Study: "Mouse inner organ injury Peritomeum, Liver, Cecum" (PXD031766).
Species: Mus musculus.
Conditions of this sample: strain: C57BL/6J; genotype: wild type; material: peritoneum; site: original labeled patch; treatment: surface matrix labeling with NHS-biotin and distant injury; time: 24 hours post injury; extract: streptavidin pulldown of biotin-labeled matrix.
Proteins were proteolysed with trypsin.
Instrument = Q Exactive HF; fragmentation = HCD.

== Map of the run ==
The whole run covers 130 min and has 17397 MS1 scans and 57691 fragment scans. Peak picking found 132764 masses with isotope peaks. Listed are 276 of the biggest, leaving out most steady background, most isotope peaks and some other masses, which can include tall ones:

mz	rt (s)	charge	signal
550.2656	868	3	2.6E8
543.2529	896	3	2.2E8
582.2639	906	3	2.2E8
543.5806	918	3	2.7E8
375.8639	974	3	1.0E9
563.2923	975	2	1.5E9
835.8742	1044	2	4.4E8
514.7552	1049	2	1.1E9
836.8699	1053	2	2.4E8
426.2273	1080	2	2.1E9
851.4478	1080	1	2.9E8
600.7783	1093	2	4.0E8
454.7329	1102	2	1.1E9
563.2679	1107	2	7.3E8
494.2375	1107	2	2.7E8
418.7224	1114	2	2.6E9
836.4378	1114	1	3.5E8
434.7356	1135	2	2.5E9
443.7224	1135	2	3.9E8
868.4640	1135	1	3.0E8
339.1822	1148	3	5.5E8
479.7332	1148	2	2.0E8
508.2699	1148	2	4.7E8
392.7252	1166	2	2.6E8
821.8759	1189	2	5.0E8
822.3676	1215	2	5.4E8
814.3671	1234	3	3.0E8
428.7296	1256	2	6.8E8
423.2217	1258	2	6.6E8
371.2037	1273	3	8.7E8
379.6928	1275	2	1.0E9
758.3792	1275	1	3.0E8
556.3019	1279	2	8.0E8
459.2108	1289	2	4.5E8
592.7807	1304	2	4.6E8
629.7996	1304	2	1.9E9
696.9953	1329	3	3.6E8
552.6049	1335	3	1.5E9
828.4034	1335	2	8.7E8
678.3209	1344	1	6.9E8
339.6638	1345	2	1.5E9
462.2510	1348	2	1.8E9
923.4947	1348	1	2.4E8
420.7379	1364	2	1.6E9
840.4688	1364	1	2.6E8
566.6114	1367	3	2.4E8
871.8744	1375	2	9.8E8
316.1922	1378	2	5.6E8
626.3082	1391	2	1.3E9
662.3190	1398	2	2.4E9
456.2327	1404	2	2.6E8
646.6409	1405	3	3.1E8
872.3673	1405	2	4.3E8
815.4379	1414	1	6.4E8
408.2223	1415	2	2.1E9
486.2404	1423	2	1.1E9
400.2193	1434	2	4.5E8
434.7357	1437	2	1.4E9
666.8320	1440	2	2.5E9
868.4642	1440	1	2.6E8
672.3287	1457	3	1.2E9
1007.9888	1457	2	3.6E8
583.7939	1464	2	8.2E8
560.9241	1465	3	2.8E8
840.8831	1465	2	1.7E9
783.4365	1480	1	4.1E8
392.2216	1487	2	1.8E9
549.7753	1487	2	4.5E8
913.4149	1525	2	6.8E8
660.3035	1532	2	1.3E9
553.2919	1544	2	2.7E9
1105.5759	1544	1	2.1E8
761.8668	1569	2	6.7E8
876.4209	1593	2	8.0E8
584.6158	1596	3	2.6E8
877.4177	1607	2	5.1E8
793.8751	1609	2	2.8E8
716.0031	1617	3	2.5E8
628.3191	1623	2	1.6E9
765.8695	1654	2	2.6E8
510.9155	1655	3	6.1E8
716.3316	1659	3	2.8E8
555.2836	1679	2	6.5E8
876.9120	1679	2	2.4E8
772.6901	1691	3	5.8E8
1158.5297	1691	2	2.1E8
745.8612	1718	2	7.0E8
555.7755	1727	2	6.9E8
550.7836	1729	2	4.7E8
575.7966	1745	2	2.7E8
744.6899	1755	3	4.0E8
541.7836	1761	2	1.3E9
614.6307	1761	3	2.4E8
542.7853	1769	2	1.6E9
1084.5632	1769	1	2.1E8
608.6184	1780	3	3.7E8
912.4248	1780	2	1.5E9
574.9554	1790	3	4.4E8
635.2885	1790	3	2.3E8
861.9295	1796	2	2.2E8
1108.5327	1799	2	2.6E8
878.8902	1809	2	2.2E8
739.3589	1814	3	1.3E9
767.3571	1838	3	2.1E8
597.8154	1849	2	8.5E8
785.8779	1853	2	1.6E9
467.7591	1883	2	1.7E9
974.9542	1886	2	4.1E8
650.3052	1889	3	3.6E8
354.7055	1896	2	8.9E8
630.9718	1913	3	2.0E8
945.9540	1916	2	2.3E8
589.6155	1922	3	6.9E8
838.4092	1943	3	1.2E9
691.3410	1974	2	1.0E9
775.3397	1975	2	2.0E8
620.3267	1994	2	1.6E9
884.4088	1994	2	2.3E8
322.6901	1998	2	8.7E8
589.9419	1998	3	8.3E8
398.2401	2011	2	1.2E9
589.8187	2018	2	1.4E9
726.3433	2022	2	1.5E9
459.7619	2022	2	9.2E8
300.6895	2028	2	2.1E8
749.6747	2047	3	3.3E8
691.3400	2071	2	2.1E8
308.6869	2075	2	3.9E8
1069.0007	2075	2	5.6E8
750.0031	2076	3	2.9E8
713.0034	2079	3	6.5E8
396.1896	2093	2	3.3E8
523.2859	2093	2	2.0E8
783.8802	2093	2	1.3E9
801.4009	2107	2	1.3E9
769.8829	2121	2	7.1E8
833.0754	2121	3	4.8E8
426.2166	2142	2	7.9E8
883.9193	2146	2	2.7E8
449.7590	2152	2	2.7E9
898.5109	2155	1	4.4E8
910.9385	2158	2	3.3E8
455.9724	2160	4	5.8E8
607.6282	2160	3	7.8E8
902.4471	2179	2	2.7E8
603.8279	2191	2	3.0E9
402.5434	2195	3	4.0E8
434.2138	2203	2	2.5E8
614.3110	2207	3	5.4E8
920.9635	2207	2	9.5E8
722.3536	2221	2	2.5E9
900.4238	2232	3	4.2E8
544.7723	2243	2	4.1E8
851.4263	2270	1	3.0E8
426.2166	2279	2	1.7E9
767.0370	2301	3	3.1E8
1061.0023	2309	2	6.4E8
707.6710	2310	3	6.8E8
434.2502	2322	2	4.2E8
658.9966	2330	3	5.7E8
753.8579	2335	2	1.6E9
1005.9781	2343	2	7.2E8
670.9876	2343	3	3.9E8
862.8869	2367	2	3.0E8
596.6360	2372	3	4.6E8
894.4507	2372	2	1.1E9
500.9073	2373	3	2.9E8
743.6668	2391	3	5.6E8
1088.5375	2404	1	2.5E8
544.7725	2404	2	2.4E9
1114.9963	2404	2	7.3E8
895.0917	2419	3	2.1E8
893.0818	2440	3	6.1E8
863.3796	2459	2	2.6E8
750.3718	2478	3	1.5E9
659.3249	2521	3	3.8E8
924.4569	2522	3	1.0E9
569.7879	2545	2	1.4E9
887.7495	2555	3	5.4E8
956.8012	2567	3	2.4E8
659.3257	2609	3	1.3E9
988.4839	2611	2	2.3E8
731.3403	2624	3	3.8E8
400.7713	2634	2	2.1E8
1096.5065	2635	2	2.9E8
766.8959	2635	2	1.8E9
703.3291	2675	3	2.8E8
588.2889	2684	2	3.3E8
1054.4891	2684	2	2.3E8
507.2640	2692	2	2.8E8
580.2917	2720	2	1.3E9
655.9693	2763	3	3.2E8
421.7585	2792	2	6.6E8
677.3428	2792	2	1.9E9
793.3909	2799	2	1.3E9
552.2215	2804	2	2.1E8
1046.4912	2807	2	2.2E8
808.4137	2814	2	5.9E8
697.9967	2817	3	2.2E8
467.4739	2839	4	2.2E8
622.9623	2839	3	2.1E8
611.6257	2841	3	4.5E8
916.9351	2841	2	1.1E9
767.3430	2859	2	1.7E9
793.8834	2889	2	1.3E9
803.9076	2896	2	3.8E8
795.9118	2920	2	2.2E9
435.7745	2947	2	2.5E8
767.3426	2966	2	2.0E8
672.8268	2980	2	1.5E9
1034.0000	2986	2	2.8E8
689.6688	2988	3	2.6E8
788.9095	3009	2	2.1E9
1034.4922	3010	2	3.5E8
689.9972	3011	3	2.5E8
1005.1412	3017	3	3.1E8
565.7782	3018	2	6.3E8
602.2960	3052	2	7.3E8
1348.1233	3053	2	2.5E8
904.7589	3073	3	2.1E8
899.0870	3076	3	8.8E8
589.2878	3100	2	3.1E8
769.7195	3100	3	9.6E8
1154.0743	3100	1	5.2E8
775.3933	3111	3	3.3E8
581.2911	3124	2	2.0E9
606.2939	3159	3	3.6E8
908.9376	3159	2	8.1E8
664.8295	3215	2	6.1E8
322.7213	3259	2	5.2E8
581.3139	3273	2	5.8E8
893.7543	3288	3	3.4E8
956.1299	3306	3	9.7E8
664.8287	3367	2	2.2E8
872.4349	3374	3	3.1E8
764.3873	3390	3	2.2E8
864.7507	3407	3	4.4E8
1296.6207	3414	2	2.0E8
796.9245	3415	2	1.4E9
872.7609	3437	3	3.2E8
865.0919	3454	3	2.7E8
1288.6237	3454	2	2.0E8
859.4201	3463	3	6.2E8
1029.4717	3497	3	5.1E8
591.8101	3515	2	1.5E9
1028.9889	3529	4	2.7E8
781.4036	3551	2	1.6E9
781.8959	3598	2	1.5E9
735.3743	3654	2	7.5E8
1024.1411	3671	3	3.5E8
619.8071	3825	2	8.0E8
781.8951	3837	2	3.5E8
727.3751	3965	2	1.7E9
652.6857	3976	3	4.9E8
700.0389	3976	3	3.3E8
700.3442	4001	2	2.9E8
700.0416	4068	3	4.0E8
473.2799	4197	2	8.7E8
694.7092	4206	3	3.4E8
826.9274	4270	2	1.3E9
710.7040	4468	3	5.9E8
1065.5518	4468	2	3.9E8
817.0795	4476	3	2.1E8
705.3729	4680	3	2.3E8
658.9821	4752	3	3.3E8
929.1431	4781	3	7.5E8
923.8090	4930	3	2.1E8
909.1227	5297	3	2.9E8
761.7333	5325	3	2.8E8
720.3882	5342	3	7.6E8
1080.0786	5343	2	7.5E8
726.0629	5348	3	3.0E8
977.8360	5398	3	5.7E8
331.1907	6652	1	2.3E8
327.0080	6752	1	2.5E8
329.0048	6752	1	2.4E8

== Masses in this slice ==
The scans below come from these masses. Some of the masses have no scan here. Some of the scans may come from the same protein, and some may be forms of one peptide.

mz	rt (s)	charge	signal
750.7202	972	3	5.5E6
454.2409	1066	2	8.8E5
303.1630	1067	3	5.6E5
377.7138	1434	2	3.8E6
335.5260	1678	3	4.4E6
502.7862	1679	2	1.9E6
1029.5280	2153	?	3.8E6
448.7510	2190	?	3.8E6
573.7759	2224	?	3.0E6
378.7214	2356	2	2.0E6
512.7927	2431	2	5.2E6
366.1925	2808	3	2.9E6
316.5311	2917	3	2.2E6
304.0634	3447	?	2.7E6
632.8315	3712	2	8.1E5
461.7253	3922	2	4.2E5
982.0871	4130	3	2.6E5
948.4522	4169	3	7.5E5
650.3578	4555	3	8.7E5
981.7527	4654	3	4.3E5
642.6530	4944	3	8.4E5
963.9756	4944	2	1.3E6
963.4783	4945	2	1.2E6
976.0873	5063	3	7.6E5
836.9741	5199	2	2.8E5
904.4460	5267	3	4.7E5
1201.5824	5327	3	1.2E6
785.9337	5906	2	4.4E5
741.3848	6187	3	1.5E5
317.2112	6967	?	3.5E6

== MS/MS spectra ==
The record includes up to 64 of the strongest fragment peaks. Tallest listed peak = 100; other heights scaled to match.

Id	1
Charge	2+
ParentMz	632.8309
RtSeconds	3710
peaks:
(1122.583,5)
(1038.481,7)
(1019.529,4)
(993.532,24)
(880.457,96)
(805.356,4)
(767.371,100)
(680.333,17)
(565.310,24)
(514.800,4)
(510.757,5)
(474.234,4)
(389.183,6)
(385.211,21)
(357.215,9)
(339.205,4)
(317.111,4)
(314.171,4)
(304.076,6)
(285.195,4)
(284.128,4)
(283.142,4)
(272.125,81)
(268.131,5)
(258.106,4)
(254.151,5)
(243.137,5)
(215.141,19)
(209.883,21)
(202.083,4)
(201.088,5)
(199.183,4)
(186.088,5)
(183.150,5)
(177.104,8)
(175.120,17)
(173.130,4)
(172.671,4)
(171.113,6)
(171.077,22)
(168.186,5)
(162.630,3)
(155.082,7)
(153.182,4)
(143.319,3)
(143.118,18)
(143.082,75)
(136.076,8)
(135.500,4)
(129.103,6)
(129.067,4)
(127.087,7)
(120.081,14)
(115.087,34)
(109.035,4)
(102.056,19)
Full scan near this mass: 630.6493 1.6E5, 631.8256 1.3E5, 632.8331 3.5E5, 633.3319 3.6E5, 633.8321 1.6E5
Rank 1: AAEILSDNIYR, probability 99%
Annotation:
102.056 immonium E
115.087 a2+
136.076 immonium Y
143.082 b2+
175.120 y1+
201.088 int AE
215.141 int EI-CO
243.137 int EI
272.125 b3+
314.171 int AEI
317.111 int SDN
357.215 a4+
385.211 b4+
565.310 y4+
680.333 y5+
767.371 y6+
880.457 y7+
993.532 y8+
1122.583 y9+

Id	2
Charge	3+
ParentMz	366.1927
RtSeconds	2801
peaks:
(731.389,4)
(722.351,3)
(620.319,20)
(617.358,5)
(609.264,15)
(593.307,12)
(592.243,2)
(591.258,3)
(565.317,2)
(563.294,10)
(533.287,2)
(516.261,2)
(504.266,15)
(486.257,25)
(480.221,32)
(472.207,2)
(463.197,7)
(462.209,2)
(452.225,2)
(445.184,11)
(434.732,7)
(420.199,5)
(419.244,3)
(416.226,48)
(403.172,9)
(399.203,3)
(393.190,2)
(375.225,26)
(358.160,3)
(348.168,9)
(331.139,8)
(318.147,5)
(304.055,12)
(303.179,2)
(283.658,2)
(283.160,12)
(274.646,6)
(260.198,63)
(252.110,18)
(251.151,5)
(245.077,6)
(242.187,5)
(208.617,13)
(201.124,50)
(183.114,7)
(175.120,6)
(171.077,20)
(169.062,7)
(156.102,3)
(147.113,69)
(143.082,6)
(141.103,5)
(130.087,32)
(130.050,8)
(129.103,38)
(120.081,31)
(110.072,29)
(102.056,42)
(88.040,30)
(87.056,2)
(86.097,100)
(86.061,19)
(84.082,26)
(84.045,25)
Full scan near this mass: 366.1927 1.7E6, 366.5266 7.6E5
Rank 1: DIHNLEDIK, probability 99%
Annotation:
84.045 immonium E-H2O
84.082 immonium K-NH3
86.097 immonium L/I
87.056 immonium N
88.040 a1+
102.056 immonium E
110.072 immonium H
129.103 y1-H2O+
130.087 y1-NH3+
147.113 y1+
201.124 a2+
242.187 y2-H2O+
245.077 int ED
251.151 int IH
252.110 int HN
260.198 y2+
348.168 b3-H2O+
358.160 int LED
375.225 y3+
434.732 y7++
452.225 a4+
462.209 b4-H2O+
463.197 b4-NH3+
472.207 int NLED
480.221 b4+
486.257 y4-H2O+
504.266 y4+
593.307 b5+
617.358 y5+
722.351 b6+
731.389 y6+

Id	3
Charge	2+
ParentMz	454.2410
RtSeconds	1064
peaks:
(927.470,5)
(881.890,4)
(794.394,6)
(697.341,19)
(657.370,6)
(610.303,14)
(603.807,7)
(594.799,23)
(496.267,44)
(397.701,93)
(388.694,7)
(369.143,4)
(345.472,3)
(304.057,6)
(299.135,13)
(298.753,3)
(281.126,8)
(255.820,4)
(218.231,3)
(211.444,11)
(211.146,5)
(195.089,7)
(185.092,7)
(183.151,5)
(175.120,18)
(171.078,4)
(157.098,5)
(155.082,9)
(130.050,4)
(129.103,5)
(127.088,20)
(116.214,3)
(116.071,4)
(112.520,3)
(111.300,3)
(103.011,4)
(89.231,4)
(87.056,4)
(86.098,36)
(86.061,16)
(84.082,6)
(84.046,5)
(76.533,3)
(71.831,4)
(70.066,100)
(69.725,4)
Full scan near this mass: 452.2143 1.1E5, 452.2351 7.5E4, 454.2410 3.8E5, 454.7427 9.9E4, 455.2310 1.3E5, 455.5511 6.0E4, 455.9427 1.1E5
Rank 1: IPSNPSHR, probability 98%
Annotation:
70.066 immonium P
86.098 immonium L/I
87.056 immonium N
157.098 int PS-CO
175.120 y1+
183.151 a2+
185.092 int PS
211.146 b2+
281.126 int PSN-H2O
299.135 int PSN
388.694 y7-H2O++
397.701 y7++
496.267 y4+
610.303 y5+
697.341 y6+
794.394 y7+

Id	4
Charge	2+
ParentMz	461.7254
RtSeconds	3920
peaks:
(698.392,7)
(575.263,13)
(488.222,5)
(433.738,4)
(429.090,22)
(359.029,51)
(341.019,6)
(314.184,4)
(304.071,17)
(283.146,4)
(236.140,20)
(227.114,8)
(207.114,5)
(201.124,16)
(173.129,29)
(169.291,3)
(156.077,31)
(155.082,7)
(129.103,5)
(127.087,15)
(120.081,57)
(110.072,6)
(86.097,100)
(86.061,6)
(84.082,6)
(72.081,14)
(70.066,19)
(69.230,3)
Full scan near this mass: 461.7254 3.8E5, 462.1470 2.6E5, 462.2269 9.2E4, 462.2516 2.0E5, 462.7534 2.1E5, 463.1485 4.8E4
Rank 1: LSFSNFAH, probability 99%
Annotation:
86.097 immonium L/I
110.072 immonium H
120.081 immonium F
156.077 y1+
173.129 a2+
201.124 b2+
227.114 y2+
488.222 y4+
575.263 y5+

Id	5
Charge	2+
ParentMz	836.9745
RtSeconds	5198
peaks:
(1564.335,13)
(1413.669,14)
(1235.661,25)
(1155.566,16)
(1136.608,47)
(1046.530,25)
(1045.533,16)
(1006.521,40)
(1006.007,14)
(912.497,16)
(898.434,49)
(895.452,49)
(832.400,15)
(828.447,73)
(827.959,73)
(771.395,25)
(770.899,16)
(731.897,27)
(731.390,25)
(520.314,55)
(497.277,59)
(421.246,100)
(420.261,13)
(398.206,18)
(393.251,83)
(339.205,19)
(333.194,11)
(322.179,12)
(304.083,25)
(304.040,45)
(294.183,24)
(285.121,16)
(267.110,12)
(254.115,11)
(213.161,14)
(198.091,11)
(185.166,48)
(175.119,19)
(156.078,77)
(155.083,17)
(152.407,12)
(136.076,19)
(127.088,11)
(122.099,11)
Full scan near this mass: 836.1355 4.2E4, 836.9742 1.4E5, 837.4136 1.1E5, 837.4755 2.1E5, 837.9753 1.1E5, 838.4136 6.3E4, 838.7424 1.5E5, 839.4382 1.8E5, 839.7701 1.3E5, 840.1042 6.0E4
Rank 1: QPLVVLQGNNIVLEH, probability 99%
Annotation:
156.078 y1+
185.166 int LV-CO
213.161 int LV
267.110 y2-H2O+
285.121 y2+
322.179 b3-NH3+
339.205 b3+
398.206 y3+
420.261 b4-H2O+
421.246 b4-NH3+
497.277 y4+
520.314 b5-NH3+
827.959 p-H2O++
1136.608 y10+

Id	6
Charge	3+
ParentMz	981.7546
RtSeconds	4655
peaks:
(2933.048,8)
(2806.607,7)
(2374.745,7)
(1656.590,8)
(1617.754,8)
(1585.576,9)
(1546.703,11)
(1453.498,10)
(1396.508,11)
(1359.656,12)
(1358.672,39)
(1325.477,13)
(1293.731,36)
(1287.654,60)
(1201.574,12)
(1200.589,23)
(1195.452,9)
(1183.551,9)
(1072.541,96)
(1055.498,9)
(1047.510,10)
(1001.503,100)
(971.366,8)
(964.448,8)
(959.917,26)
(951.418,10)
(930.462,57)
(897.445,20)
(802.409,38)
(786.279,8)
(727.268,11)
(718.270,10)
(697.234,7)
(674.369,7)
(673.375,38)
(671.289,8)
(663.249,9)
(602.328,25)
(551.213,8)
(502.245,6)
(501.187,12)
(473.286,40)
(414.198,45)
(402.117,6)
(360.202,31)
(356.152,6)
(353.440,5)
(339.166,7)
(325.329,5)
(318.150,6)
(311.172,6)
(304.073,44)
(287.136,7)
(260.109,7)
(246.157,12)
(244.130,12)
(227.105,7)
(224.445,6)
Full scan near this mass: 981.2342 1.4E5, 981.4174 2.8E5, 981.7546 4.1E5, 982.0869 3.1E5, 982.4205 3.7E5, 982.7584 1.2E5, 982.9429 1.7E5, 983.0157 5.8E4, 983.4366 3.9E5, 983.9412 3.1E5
Rank 1: KQDDADQDM[Oxidation]MMAGMASQAAQEAELNAR with an M+1 precursor, probability 45% or KQDDADQDMM[Oxidation]MAGMASQAAQEAELNAR with an M+1 precursor, probability 25% or KQDDADQDMMM[Oxidation]AGMASQAAQEAELNAR with an M+1 precursor, probability 25%
Annotation (first sequence):
246.157 y2+
260.109 int MAG
287.136 int ASQ
360.202 y3+
473.286 y4+
602.328 y5+
663.249 b11++
673.375 y6+
718.270 b13-H2O++
727.268 b13++
802.409 y7+
930.462 y8+
971.366 b18++
1001.503 y9+
1055.498 y10-NH3+
1072.541 y10+
1183.551 y11-NH3+
1200.589 y11+
1287.654 y12+
1325.477 b11+
1358.672 y13+
1396.508 b12+
1546.703 y15+
1617.754 y16+

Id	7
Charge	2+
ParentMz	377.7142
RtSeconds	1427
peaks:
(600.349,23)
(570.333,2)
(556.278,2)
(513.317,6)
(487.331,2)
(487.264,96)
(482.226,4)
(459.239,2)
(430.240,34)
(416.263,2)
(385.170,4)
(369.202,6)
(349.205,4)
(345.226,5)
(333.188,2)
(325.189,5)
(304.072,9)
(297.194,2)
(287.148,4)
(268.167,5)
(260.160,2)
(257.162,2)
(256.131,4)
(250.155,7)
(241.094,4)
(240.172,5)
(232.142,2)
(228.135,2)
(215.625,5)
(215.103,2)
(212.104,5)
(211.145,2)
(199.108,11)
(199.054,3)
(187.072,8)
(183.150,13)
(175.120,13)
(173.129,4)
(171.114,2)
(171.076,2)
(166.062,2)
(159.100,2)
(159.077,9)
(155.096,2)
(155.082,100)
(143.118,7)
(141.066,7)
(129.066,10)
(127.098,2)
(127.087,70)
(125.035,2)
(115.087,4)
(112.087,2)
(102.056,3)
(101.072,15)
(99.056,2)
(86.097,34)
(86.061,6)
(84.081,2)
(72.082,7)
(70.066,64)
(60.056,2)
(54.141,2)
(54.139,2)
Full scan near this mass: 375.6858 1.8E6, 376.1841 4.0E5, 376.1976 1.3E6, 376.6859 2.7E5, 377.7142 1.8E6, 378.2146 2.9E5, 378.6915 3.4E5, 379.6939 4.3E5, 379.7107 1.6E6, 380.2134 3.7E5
Rank 1: GPIGPTGR, probability 99%
Annotation:
70.066 immonium P
86.097 immonium L/I
112.087 immonium R-NH3
127.087 a2+
141.066 int TG-H2O
143.118 int IG-CO
155.082 b2+
159.077 int TG
171.114 int IG
175.120 y1+
183.150 int PI-CO
199.108 int PT
211.145 int PI
215.625 y4++
232.142 y2+
240.172 a3+
250.155 b3-H2O+
256.131 int GPT
268.167 b3+
297.194 a4+
325.189 b4+
333.188 y3+
349.205 y7++
369.202 p-NH3++
430.240 y4+
487.264 y5+
600.349 y6+

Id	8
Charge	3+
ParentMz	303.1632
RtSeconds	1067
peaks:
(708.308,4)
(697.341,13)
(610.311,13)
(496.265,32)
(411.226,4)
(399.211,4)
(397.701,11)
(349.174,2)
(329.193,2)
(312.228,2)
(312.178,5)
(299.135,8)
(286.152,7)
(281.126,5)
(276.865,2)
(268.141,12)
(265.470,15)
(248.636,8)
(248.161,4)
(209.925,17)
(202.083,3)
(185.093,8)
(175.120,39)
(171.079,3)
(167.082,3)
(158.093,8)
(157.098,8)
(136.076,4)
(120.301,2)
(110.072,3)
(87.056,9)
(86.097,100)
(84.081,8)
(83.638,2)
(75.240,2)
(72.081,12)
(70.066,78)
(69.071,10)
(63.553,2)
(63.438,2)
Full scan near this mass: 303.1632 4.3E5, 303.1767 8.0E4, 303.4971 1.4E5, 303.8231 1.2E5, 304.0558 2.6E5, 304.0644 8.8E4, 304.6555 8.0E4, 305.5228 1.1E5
The same neutral mass as scan 3, in a different charge state and at about the same time. Shared peaks include scan 3's y1+, y4+, y5+, y6+ and y7++.
Rank 1: IPSNPSHR, probability 99%
Annotation:
70.066 immonium P
86.097 immonium L/I
87.056 immonium N
110.072 immonium H
157.098 int PS-CO
158.093 y1-NH3+
167.082 int PS-H2O
175.120 y1+
185.093 int PS
202.083 int SN
248.636 y4++
265.470 y7+++
281.126 int PSN-H2O
299.135 int PSN
312.178 y2+
349.174 y6++
397.701 y7++
399.211 y3+
496.265 y4+
610.311 y5+
697.341 y6+

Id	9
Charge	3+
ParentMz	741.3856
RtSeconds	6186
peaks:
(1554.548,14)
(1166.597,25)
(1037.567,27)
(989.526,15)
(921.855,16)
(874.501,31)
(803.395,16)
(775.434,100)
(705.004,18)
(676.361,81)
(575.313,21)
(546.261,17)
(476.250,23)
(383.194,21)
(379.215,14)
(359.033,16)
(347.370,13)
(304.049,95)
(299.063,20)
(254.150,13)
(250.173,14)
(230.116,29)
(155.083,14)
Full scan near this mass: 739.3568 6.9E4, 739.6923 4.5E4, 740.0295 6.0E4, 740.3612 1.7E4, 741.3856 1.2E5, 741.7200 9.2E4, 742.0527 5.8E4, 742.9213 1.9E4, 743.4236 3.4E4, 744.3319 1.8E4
Rank 1: TQLTDLMPGVEYVVTVTAER, probability 90%
Annotation:
155.083 int PG
230.116 b2+
254.150 int PGV
379.215 y7-H2O++
383.194 int PGVE
476.250 y4+
546.261 int PGVEY
575.313 y5+
676.361 y6+
775.434 y7+
803.395 b7+
874.501 y8+
1037.567 y9+
1166.597 y10+

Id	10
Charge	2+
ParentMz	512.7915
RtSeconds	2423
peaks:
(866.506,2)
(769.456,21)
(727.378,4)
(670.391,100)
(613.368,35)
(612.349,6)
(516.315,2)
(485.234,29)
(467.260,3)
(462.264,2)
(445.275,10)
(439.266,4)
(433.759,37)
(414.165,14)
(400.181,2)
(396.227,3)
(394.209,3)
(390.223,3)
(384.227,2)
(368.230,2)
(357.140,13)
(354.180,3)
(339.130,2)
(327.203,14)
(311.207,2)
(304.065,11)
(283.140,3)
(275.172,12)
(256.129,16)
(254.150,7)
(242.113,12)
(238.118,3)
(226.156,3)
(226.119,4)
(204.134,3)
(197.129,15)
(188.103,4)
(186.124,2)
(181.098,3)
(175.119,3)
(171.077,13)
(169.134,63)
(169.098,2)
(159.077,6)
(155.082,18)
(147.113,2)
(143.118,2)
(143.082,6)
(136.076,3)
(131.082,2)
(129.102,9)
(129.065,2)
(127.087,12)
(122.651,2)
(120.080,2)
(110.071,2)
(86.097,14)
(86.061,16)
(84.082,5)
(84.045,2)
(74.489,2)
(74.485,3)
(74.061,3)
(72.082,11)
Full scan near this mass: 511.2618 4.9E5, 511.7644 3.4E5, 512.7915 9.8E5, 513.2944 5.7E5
Rank 1: TGPVGPAGLAGK, probability 99%
Annotation:
72.082 immonium V
74.061 a1+
84.082 immonium K-NH3
86.097 immonium L/I
127.087 int GP-CO
129.065 int AG
129.102 y1-H2O+
131.082 a2+
147.113 y1+
155.082 int GP
159.077 b2+
169.098 int PA
169.134 int PV-CO
186.124 y2-H2O+
197.129 int PV
204.134 y2+
226.119 int GPA
238.118 b3-H2O+
254.150 int GPV
256.129 b3+
275.172 y3+
283.140 int GPAG
394.209 b5-H2O+
433.759 y10++
445.275 y5+
462.264 y11++
467.260 int PAGLAG
516.315 y6+
613.368 y7+
670.391 y8+
769.456 y9+
866.506 y10+

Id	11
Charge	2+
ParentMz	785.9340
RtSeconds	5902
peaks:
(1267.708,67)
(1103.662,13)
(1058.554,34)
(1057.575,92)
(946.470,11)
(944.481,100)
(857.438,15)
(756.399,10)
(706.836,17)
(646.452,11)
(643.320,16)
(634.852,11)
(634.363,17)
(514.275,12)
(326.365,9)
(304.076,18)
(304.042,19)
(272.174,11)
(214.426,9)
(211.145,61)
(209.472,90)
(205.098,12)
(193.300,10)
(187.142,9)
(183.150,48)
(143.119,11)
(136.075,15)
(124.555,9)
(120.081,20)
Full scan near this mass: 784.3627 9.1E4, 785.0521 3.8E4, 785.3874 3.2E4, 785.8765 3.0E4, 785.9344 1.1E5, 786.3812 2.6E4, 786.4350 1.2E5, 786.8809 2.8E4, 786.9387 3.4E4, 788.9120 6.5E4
Rank 1: FGVPLLSTLEQNPR, probability 99%
Annotation:
120.081 immonium F
183.150 int PL-CO
205.098 b2+
211.145 int PL
272.174 y2+
514.275 y4+
634.363 y11++
643.320 y5+
756.399 y6+
857.438 y7+
944.481 y8+
1267.708 y11+

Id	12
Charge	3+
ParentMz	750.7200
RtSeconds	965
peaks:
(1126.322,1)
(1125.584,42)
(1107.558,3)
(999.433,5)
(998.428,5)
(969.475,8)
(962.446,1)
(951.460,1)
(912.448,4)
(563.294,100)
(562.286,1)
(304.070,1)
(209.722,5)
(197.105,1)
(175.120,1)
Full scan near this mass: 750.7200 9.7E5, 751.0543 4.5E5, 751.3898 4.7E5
Rank 1: unassigned

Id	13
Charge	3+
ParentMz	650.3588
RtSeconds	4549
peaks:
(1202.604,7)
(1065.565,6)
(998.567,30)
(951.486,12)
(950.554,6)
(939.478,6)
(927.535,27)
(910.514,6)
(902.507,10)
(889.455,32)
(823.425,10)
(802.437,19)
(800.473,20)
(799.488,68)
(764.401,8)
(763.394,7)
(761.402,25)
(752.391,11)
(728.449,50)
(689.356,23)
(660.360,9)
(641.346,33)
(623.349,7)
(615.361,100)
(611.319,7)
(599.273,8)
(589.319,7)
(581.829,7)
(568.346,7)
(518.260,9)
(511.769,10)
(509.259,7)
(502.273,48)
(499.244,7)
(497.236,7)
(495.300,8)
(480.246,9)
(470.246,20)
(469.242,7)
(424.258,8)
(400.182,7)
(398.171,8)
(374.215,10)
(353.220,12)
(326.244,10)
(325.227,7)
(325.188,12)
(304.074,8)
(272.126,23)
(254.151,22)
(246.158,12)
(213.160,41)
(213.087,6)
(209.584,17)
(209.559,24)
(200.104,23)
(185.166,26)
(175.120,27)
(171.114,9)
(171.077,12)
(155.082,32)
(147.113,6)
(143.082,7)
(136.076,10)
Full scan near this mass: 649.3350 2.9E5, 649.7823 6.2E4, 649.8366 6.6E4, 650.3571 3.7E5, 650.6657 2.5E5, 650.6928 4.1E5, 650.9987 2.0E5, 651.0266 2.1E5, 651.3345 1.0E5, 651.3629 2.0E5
Rank 1: GPVVAAQEAQAQAILQQAR, probability 99%
Annotation:
143.082 int AA
155.082 b2+
171.114 int VA
175.120 y1+
200.104 int AQ
246.158 y2+
254.151 b3+
325.227 a4+
353.220 b4+
374.215 y3+
400.182 int AAQE
424.258 b5+
495.300 b6+
502.273 y4+
615.361 y5+
623.349 b7+
728.449 y6+
752.391 b8+
763.394 y14++
799.488 y7+
823.425 b9+
910.514 y8-NH3+
927.535 y8+
951.486 b10+
998.567 y9+

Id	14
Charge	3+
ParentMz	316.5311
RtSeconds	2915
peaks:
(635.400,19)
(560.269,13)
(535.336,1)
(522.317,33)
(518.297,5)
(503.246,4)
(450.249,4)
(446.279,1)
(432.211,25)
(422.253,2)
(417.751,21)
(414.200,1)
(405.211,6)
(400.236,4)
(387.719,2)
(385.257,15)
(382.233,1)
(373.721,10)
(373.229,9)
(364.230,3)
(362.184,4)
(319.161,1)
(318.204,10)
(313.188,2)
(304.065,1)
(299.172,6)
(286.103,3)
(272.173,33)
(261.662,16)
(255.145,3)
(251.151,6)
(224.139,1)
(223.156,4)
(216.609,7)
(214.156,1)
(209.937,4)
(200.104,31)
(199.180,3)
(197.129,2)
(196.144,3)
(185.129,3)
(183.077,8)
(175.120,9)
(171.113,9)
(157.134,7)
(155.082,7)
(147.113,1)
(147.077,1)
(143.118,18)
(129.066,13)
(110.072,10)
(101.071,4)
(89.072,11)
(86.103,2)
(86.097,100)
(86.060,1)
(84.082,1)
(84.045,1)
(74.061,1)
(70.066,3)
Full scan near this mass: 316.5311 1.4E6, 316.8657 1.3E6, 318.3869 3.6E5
Rank 1: LAQIHIPR, probability 99%
Annotation:
70.066 immonium P
84.045 immonium Q-NH3
86.097 immonium L/I
101.071 immonium Q
110.072 immonium H
157.134 a2+
175.120 y1+
185.129 b2+
200.104 int AQ
223.156 int IH-CO
251.151 int IH
255.145 y2-NH3+
261.662 y4++
272.173 y2+
313.188 b3+
318.204 y5++
373.721 y6-NH3++
382.233 y6++
385.257 y3+
417.751 y7++
450.249 int AQIH
522.317 y4+
635.400 y5+

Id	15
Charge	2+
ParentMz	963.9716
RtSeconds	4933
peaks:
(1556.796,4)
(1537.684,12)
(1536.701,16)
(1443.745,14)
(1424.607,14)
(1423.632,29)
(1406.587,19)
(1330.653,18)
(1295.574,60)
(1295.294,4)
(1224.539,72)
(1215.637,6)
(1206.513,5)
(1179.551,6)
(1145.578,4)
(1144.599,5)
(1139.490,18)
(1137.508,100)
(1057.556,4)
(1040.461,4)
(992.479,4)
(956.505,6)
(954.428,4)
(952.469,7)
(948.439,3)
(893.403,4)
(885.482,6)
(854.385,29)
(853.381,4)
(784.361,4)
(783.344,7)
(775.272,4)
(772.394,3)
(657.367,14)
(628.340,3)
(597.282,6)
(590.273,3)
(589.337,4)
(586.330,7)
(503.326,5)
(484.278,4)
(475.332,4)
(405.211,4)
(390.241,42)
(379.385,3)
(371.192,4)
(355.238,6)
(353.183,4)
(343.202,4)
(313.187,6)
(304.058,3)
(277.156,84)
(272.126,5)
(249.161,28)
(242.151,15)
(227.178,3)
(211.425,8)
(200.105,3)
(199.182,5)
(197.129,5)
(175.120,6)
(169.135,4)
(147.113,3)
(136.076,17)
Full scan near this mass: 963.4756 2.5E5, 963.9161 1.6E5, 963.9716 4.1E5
Rank 1: LYILQASPADAGEYVC[Carbamidomethyl]R with an M+1 precursor, probability 60% or LYILQ[Deamidated]ASPADAGEYVC[Carbamidomethyl]R, probability 30%
Annotation (first sequence):
136.076 immonium Y
175.120 y1+
199.182 int IL-CO
200.105 int QA
227.178 int IL
242.151 int LQ
249.161 a2+
277.156 b2+
313.187 int LQA
355.238 int ILQ
390.241 b3+
475.332 a4+
503.326 b4+
597.282 y4+
783.344 y6+
854.385 y7+
1040.461 y9+
1137.508 y10+
1224.539 y11+
1295.574 y12+
1423.632 y13+

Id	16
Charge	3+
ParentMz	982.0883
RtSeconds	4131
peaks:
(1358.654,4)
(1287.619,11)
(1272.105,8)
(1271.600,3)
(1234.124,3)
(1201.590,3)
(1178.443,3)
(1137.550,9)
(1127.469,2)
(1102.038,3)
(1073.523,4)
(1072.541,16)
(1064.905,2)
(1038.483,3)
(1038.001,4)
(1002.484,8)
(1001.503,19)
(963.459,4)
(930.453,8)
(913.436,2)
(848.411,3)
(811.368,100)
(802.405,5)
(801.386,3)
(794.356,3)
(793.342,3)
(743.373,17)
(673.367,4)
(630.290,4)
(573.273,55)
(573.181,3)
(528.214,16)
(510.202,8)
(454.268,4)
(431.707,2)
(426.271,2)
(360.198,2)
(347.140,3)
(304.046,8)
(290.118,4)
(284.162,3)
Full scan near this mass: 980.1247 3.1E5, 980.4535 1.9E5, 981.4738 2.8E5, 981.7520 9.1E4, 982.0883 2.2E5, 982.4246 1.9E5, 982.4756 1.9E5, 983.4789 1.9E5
Rank 1: KQDDADQDMMM[Oxidation]AGMASQAAQEAELNAR with an M+2 precursor, probability 50% or KQDDADQDMMMAGM[Oxidation]ASQAAQEAELNAR with an M+2 precursor, probability 30%
Annotation (first sequence):
360.198 y3+
673.367 y6+
802.405 y7+
913.436 y8-NH3+
930.453 y8+
1001.503 y9+
1072.541 y10+
1178.443 b10+
1287.619 y12+
1358.654 y13+

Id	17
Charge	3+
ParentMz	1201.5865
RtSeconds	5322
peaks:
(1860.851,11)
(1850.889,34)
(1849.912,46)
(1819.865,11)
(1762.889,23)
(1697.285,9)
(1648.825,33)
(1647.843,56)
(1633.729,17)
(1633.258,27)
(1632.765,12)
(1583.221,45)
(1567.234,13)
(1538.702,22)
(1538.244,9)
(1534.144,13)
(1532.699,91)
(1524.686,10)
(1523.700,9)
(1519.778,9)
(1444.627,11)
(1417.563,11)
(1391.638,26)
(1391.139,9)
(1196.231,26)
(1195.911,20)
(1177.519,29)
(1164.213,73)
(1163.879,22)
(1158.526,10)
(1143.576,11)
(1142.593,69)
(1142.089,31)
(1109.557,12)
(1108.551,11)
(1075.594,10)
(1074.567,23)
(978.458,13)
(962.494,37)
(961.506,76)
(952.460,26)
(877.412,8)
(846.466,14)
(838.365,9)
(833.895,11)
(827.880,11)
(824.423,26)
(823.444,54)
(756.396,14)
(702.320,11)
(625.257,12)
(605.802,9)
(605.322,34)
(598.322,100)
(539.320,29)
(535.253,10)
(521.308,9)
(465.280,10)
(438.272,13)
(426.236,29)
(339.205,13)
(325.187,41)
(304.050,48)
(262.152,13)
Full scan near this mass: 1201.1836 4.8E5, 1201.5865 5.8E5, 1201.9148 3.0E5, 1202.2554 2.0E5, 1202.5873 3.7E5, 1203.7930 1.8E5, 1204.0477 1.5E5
Rank 1: IPQVTPADSGEYVC[Carbamidomethyl]HVSN[Deamidated]GAGSQETSLIVTIESR, probability 85%
Annotation:
262.152 y2+
325.187 int PQV
339.205 b3+
426.236 int PQVT
438.272 b4+
521.308 b5-H2O+
539.320 b5+
605.322 y5+
824.423 y16++
827.880 b15++
877.412 b16++
978.458 b18++
1163.879 y33+++
1164.213 y33+++ isotope
1195.911 p-NH3+++
1391.139 y26++
1391.638 y26++ isotope
1519.778 y14+
1523.700 y29-H2O++
1532.699 y29++
1583.221 y30++
1632.765 y31++
1633.258 y31++ isotope
1647.843 y16+
1762.889 y17+
1849.912 y18+

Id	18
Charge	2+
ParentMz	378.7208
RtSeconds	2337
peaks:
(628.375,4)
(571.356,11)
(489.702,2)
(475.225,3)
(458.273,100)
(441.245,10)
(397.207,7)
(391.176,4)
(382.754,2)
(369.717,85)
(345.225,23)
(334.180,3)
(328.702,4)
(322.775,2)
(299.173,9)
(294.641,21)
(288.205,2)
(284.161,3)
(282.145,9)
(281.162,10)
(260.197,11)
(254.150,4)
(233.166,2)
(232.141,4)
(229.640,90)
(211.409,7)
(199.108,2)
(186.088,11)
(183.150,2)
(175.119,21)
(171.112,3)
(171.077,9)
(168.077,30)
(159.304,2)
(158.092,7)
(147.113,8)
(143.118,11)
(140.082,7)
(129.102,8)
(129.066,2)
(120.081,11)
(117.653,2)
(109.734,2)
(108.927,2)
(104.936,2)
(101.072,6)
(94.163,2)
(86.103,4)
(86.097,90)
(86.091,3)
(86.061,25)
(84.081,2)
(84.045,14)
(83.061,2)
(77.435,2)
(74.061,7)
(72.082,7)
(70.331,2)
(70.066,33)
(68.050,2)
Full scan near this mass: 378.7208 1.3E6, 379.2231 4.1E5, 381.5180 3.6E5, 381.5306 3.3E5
Rank 1: QGLP[Oxidation]GLR, probability 90%
Annotation:
70.066 immonium P
84.045 immonium Q-NH3
86.097 immonium L/I
101.072 a1+
143.118 int GL-CO
158.092 a2+
168.077 b2-H2O+
171.077 int P[Oxidation]G
171.112 int GL
175.119 y1+
186.088 b2+
229.640 y4++
281.162 b3-H2O+
282.145 b3-NH3+
284.161 int GLP[Oxidation]
288.205 y2+
299.173 b3+
345.225 y3+
369.717 p-H2O++
441.245 y4-NH3+
458.273 y4+
571.356 y5+
628.375 y6+

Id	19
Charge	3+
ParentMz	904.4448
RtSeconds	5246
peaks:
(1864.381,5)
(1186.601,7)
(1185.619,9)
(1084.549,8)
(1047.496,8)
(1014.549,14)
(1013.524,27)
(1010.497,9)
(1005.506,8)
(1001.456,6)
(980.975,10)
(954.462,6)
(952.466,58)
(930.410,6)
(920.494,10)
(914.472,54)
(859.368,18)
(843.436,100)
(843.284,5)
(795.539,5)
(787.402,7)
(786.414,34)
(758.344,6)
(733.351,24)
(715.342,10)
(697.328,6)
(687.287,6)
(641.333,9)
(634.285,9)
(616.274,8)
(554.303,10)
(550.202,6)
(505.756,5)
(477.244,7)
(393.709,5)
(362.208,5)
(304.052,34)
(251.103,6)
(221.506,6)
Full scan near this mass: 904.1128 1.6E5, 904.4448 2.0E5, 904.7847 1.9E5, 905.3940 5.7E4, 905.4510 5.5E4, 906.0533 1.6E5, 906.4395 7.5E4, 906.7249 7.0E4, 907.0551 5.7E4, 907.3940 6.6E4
Rank 1: SMATSGVVP[Oxidation]GGGFMASATAVAGPEVQTGR with an M+2 precursor, probability 80% or SMATSGVVPGGGFM[Oxidation]ASATAVAGPEVQTGR with an M+2 precursor, probability 10%
Annotation (first sequence):
393.709 y7++
616.274 b7-H2O+
634.285 b7+
715.342 b8-H2O+
733.351 b8+
786.414 y7+
843.436 y8+
914.472 y9+
1013.524 y10+
1185.619 y12+

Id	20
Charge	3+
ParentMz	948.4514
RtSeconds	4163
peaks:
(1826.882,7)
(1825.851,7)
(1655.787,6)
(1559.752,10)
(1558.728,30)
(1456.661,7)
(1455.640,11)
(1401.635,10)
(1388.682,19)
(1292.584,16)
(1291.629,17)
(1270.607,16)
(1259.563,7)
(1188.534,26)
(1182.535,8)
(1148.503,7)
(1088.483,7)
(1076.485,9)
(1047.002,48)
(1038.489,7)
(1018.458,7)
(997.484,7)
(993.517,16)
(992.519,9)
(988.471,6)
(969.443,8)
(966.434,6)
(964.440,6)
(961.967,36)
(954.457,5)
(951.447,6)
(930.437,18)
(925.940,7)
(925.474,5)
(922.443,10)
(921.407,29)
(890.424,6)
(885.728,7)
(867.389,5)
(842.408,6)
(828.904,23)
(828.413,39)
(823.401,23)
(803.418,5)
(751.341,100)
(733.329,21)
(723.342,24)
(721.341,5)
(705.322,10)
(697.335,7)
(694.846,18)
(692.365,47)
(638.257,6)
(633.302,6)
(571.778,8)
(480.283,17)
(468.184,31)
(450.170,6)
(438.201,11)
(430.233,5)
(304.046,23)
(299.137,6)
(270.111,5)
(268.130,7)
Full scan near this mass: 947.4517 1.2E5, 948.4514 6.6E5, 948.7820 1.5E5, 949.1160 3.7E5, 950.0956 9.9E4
Rank 1: not identified

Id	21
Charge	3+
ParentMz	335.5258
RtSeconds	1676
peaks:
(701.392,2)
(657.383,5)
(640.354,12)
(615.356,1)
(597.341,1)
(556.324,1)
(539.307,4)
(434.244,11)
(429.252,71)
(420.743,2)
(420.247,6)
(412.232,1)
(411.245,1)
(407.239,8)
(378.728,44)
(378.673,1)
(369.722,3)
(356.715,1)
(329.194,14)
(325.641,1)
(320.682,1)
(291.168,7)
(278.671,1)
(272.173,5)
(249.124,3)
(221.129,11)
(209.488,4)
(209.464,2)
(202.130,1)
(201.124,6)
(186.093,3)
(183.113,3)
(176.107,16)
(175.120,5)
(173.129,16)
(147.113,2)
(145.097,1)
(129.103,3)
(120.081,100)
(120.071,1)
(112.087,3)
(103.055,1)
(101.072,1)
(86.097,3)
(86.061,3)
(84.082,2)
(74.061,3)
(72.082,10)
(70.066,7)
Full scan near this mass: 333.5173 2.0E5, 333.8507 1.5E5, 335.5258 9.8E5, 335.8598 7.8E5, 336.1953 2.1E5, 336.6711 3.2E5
Rank 1: FTVTQRPR, probability 99%
Annotation:
70.066 immonium P
72.082 immonium V
74.061 immonium T
101.072 immonium Q
112.087 immonium R-NH3
120.081 immonium F
173.129 int TV-CO
175.120 y1+
183.113 int TV-H2O
201.124 int TV
221.129 a2+
249.124 b2+
272.173 y2+
278.671 y4++
320.682 y5-NH3++
329.194 y5++
369.722 y6-H2O++
378.728 y6++
411.245 y3-NH3+
420.247 y7-H2O++
420.743 y7-NH3++
429.252 y7++
539.307 y4-NH3+
640.354 y5-NH3+
657.383 y5+

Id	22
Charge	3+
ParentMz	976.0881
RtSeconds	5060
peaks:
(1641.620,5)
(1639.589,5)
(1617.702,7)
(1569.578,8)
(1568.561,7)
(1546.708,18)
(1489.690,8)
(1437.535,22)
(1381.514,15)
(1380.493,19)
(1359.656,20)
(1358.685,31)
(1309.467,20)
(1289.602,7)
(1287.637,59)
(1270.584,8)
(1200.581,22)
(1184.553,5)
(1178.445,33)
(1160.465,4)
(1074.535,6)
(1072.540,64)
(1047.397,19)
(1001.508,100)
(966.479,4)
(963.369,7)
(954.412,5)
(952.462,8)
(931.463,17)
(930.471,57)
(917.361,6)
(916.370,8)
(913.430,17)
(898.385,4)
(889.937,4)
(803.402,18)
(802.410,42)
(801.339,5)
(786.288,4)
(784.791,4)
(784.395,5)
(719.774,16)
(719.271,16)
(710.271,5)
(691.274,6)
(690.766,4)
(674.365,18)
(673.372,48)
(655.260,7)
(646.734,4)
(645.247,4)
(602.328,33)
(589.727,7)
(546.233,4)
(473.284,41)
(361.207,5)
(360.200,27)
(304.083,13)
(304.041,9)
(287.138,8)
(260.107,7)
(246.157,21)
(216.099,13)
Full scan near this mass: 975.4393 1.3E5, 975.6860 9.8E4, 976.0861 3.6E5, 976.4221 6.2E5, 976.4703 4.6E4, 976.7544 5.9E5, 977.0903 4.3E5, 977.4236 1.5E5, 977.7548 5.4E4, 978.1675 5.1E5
Rank 1: KQDDADQDMMMAGMASQAAQEAELNAR, probability 99%
Annotation:
216.099 int SQ
246.157 y2+
260.107 int MAG
287.138 int ASQ
360.200 y3+
473.284 y4+
589.727 b10++
602.328 y5+
646.734 b11-NH3++
655.260 b6-H2O+
673.372 y6+
690.766 b12++
691.274 b12++ isotope
710.271 b13-H2O++
719.271 b13++
719.774 b13++ isotope
784.395 y7-H2O+
784.791 b14++
801.339 b7+
802.410 y7+
913.430 y8-NH3+
916.370 b8+
930.471 y8+
963.369 b18++
1001.508 y9+
1047.397 b9+
1072.540 y10+
1178.445 b10+
1200.581 y11+
1270.584 y12-NH3+
1287.637 y12+
1309.467 b11+
1358.685 y13+
1437.535 b13+
1489.690 y14+
1546.708 y15+
1568.561 b14+

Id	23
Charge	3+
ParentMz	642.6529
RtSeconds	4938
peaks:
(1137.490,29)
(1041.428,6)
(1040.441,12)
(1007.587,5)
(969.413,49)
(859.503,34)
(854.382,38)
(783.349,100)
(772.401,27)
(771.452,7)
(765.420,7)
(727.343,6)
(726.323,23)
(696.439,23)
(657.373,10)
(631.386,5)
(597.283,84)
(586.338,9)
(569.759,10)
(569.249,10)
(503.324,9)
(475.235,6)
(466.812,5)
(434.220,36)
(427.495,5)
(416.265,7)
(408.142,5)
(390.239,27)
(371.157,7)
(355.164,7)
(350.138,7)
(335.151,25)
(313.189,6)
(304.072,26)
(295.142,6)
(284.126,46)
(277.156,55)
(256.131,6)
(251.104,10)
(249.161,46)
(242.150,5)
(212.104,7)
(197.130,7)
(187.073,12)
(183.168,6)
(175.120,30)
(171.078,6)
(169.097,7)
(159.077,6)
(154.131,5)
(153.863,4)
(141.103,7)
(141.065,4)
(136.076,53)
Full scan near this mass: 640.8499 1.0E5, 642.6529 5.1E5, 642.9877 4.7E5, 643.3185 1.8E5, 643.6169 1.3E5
Rank 1: LYILQASPADAGEYVC[Carbamidomethyl]R, probability 99%
Annotation:
136.076 immonium Y
141.065 int AS-H2O
141.103 int PA-CO
159.077 int AS
169.097 int PA
175.120 y1+
187.073 int AD
242.150 int LQ
249.161 a2+
256.131 int ASP
277.156 b2+
284.126 int PAD
313.189 int LQA
335.151 y2+
350.138 int GEY
355.164 int PADA
371.157 int SPAD
390.239 b3+
434.220 y3+
503.324 b4+
569.249 y10++
597.283 y4+
631.386 b5+
726.323 y5+
771.452 b7-H2O+
783.349 y6+
854.382 y7+
969.413 y8+
1040.441 y9+
1137.490 y10+

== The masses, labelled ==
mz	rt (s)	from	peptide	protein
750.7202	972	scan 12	unknown	-
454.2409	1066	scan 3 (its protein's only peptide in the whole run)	IPSNPSHR	Efemp1 (rests on one peptide)
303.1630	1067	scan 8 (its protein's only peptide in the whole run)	IPSNPSHR	Efemp1 (rests on one peptide)
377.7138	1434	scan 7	GPIGPTGR	Col11a2
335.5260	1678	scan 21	FTVTQRPR	a variant or close relative of Hspg2
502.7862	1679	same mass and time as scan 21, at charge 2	FTVTQRPR	a variant or close relative of Hspg2
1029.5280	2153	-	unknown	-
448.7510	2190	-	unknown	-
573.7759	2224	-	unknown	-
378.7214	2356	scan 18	QGLP[Oxidation]GLR	Col10a1
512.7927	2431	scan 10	TGPVGPAGLAGK	Col11a2
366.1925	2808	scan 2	DIHNLEDIK	Lamc1
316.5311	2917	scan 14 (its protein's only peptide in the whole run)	LAQIHIPR	Serpina1e (rests on one peptide)
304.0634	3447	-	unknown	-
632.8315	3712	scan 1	AAEILSDNIYR	Neb
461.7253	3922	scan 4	LSFSNFAH	Hspg2
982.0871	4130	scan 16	KQDDADQDMMM[Oxidation]AGMASQAAQEAELNAR with an M+2 precursor (site uncertain)	Lamc1
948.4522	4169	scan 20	unknown	-
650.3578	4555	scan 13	GPVVAAQEAQAQAILQQAR	Col11a2
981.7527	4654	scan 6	KQDDADQDM[Oxidation]MMAGMASQAAQEAELNAR with an M+1 precursor (site uncertain)	Lamc1
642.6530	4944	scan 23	LYILQASPADAGEYVC[Carbamidomethyl]R	a variant or close relative of Hspg2
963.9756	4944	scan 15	LYILQASPADAGEYVC[Carbamidomethyl]R with an M+1 precursor (uncertain)	a variant or close relative of Hspg2
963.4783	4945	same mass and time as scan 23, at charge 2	LYILQASPADAGEYVC[Carbamidomethyl]R	a variant or close relative of Hspg2
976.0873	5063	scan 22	KQDDADQDMMMAGMASQAAQEAELNAR	Lamc1
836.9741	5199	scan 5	QPLVVLQGNNIVLEH	Hspg2
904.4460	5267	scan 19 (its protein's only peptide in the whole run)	SMATSGVVP[Oxidation]GGGFMASATAVAGPEVQTGR with an M+2 precursor (site uncertain)	Efemp1 (rests on one peptide)
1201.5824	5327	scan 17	IPQVTPADSGEYVC[Carbamidomethyl]HVSN[Deamidated]GAGSQETSLIVTIESR	Hspg2
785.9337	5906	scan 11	FGVPLLSTLEQNPR	Tnxb
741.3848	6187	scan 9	TQLTDLMPGVEYVVTVTAER	Tnxb
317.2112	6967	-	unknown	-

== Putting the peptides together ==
- Scans 2, 6, 16 and 22: 2 peptides of Laminin subunit gamma-1 (Lamc1, P02468). These scans cover residues 1476-1502 and 1583-1591 of its 1607 residues.
- Scans 3, 8 and 19: 2 peptides of EGF-containing fibulin-like extracellular matrix protein 1 (Efemp1, Q8BPB5). These scans cover residues 106-134 and 149-156 of its 493 residues.
- Scans 4, 5, 15, 21 and 23: 4 peptides of Basement membrane-specific heparan sulfate proteoglycan core protein (Hspg2, Q05793) or of its close relatives.
- Scans 7, 10 and 13: 3 peptides of Collagen alpha-2(XI) chain (Col11a2, Q64739). These scans cover residues 464-482, 1054-1061 and 1350-1361 of its 1736 residues.
- Scans 9 and 11: 2 peptides of Tenascin XB (Tnxb, A0A5F8MPH8). These scans cover residues 880-899 and 3801-3814 of its 4356 residues.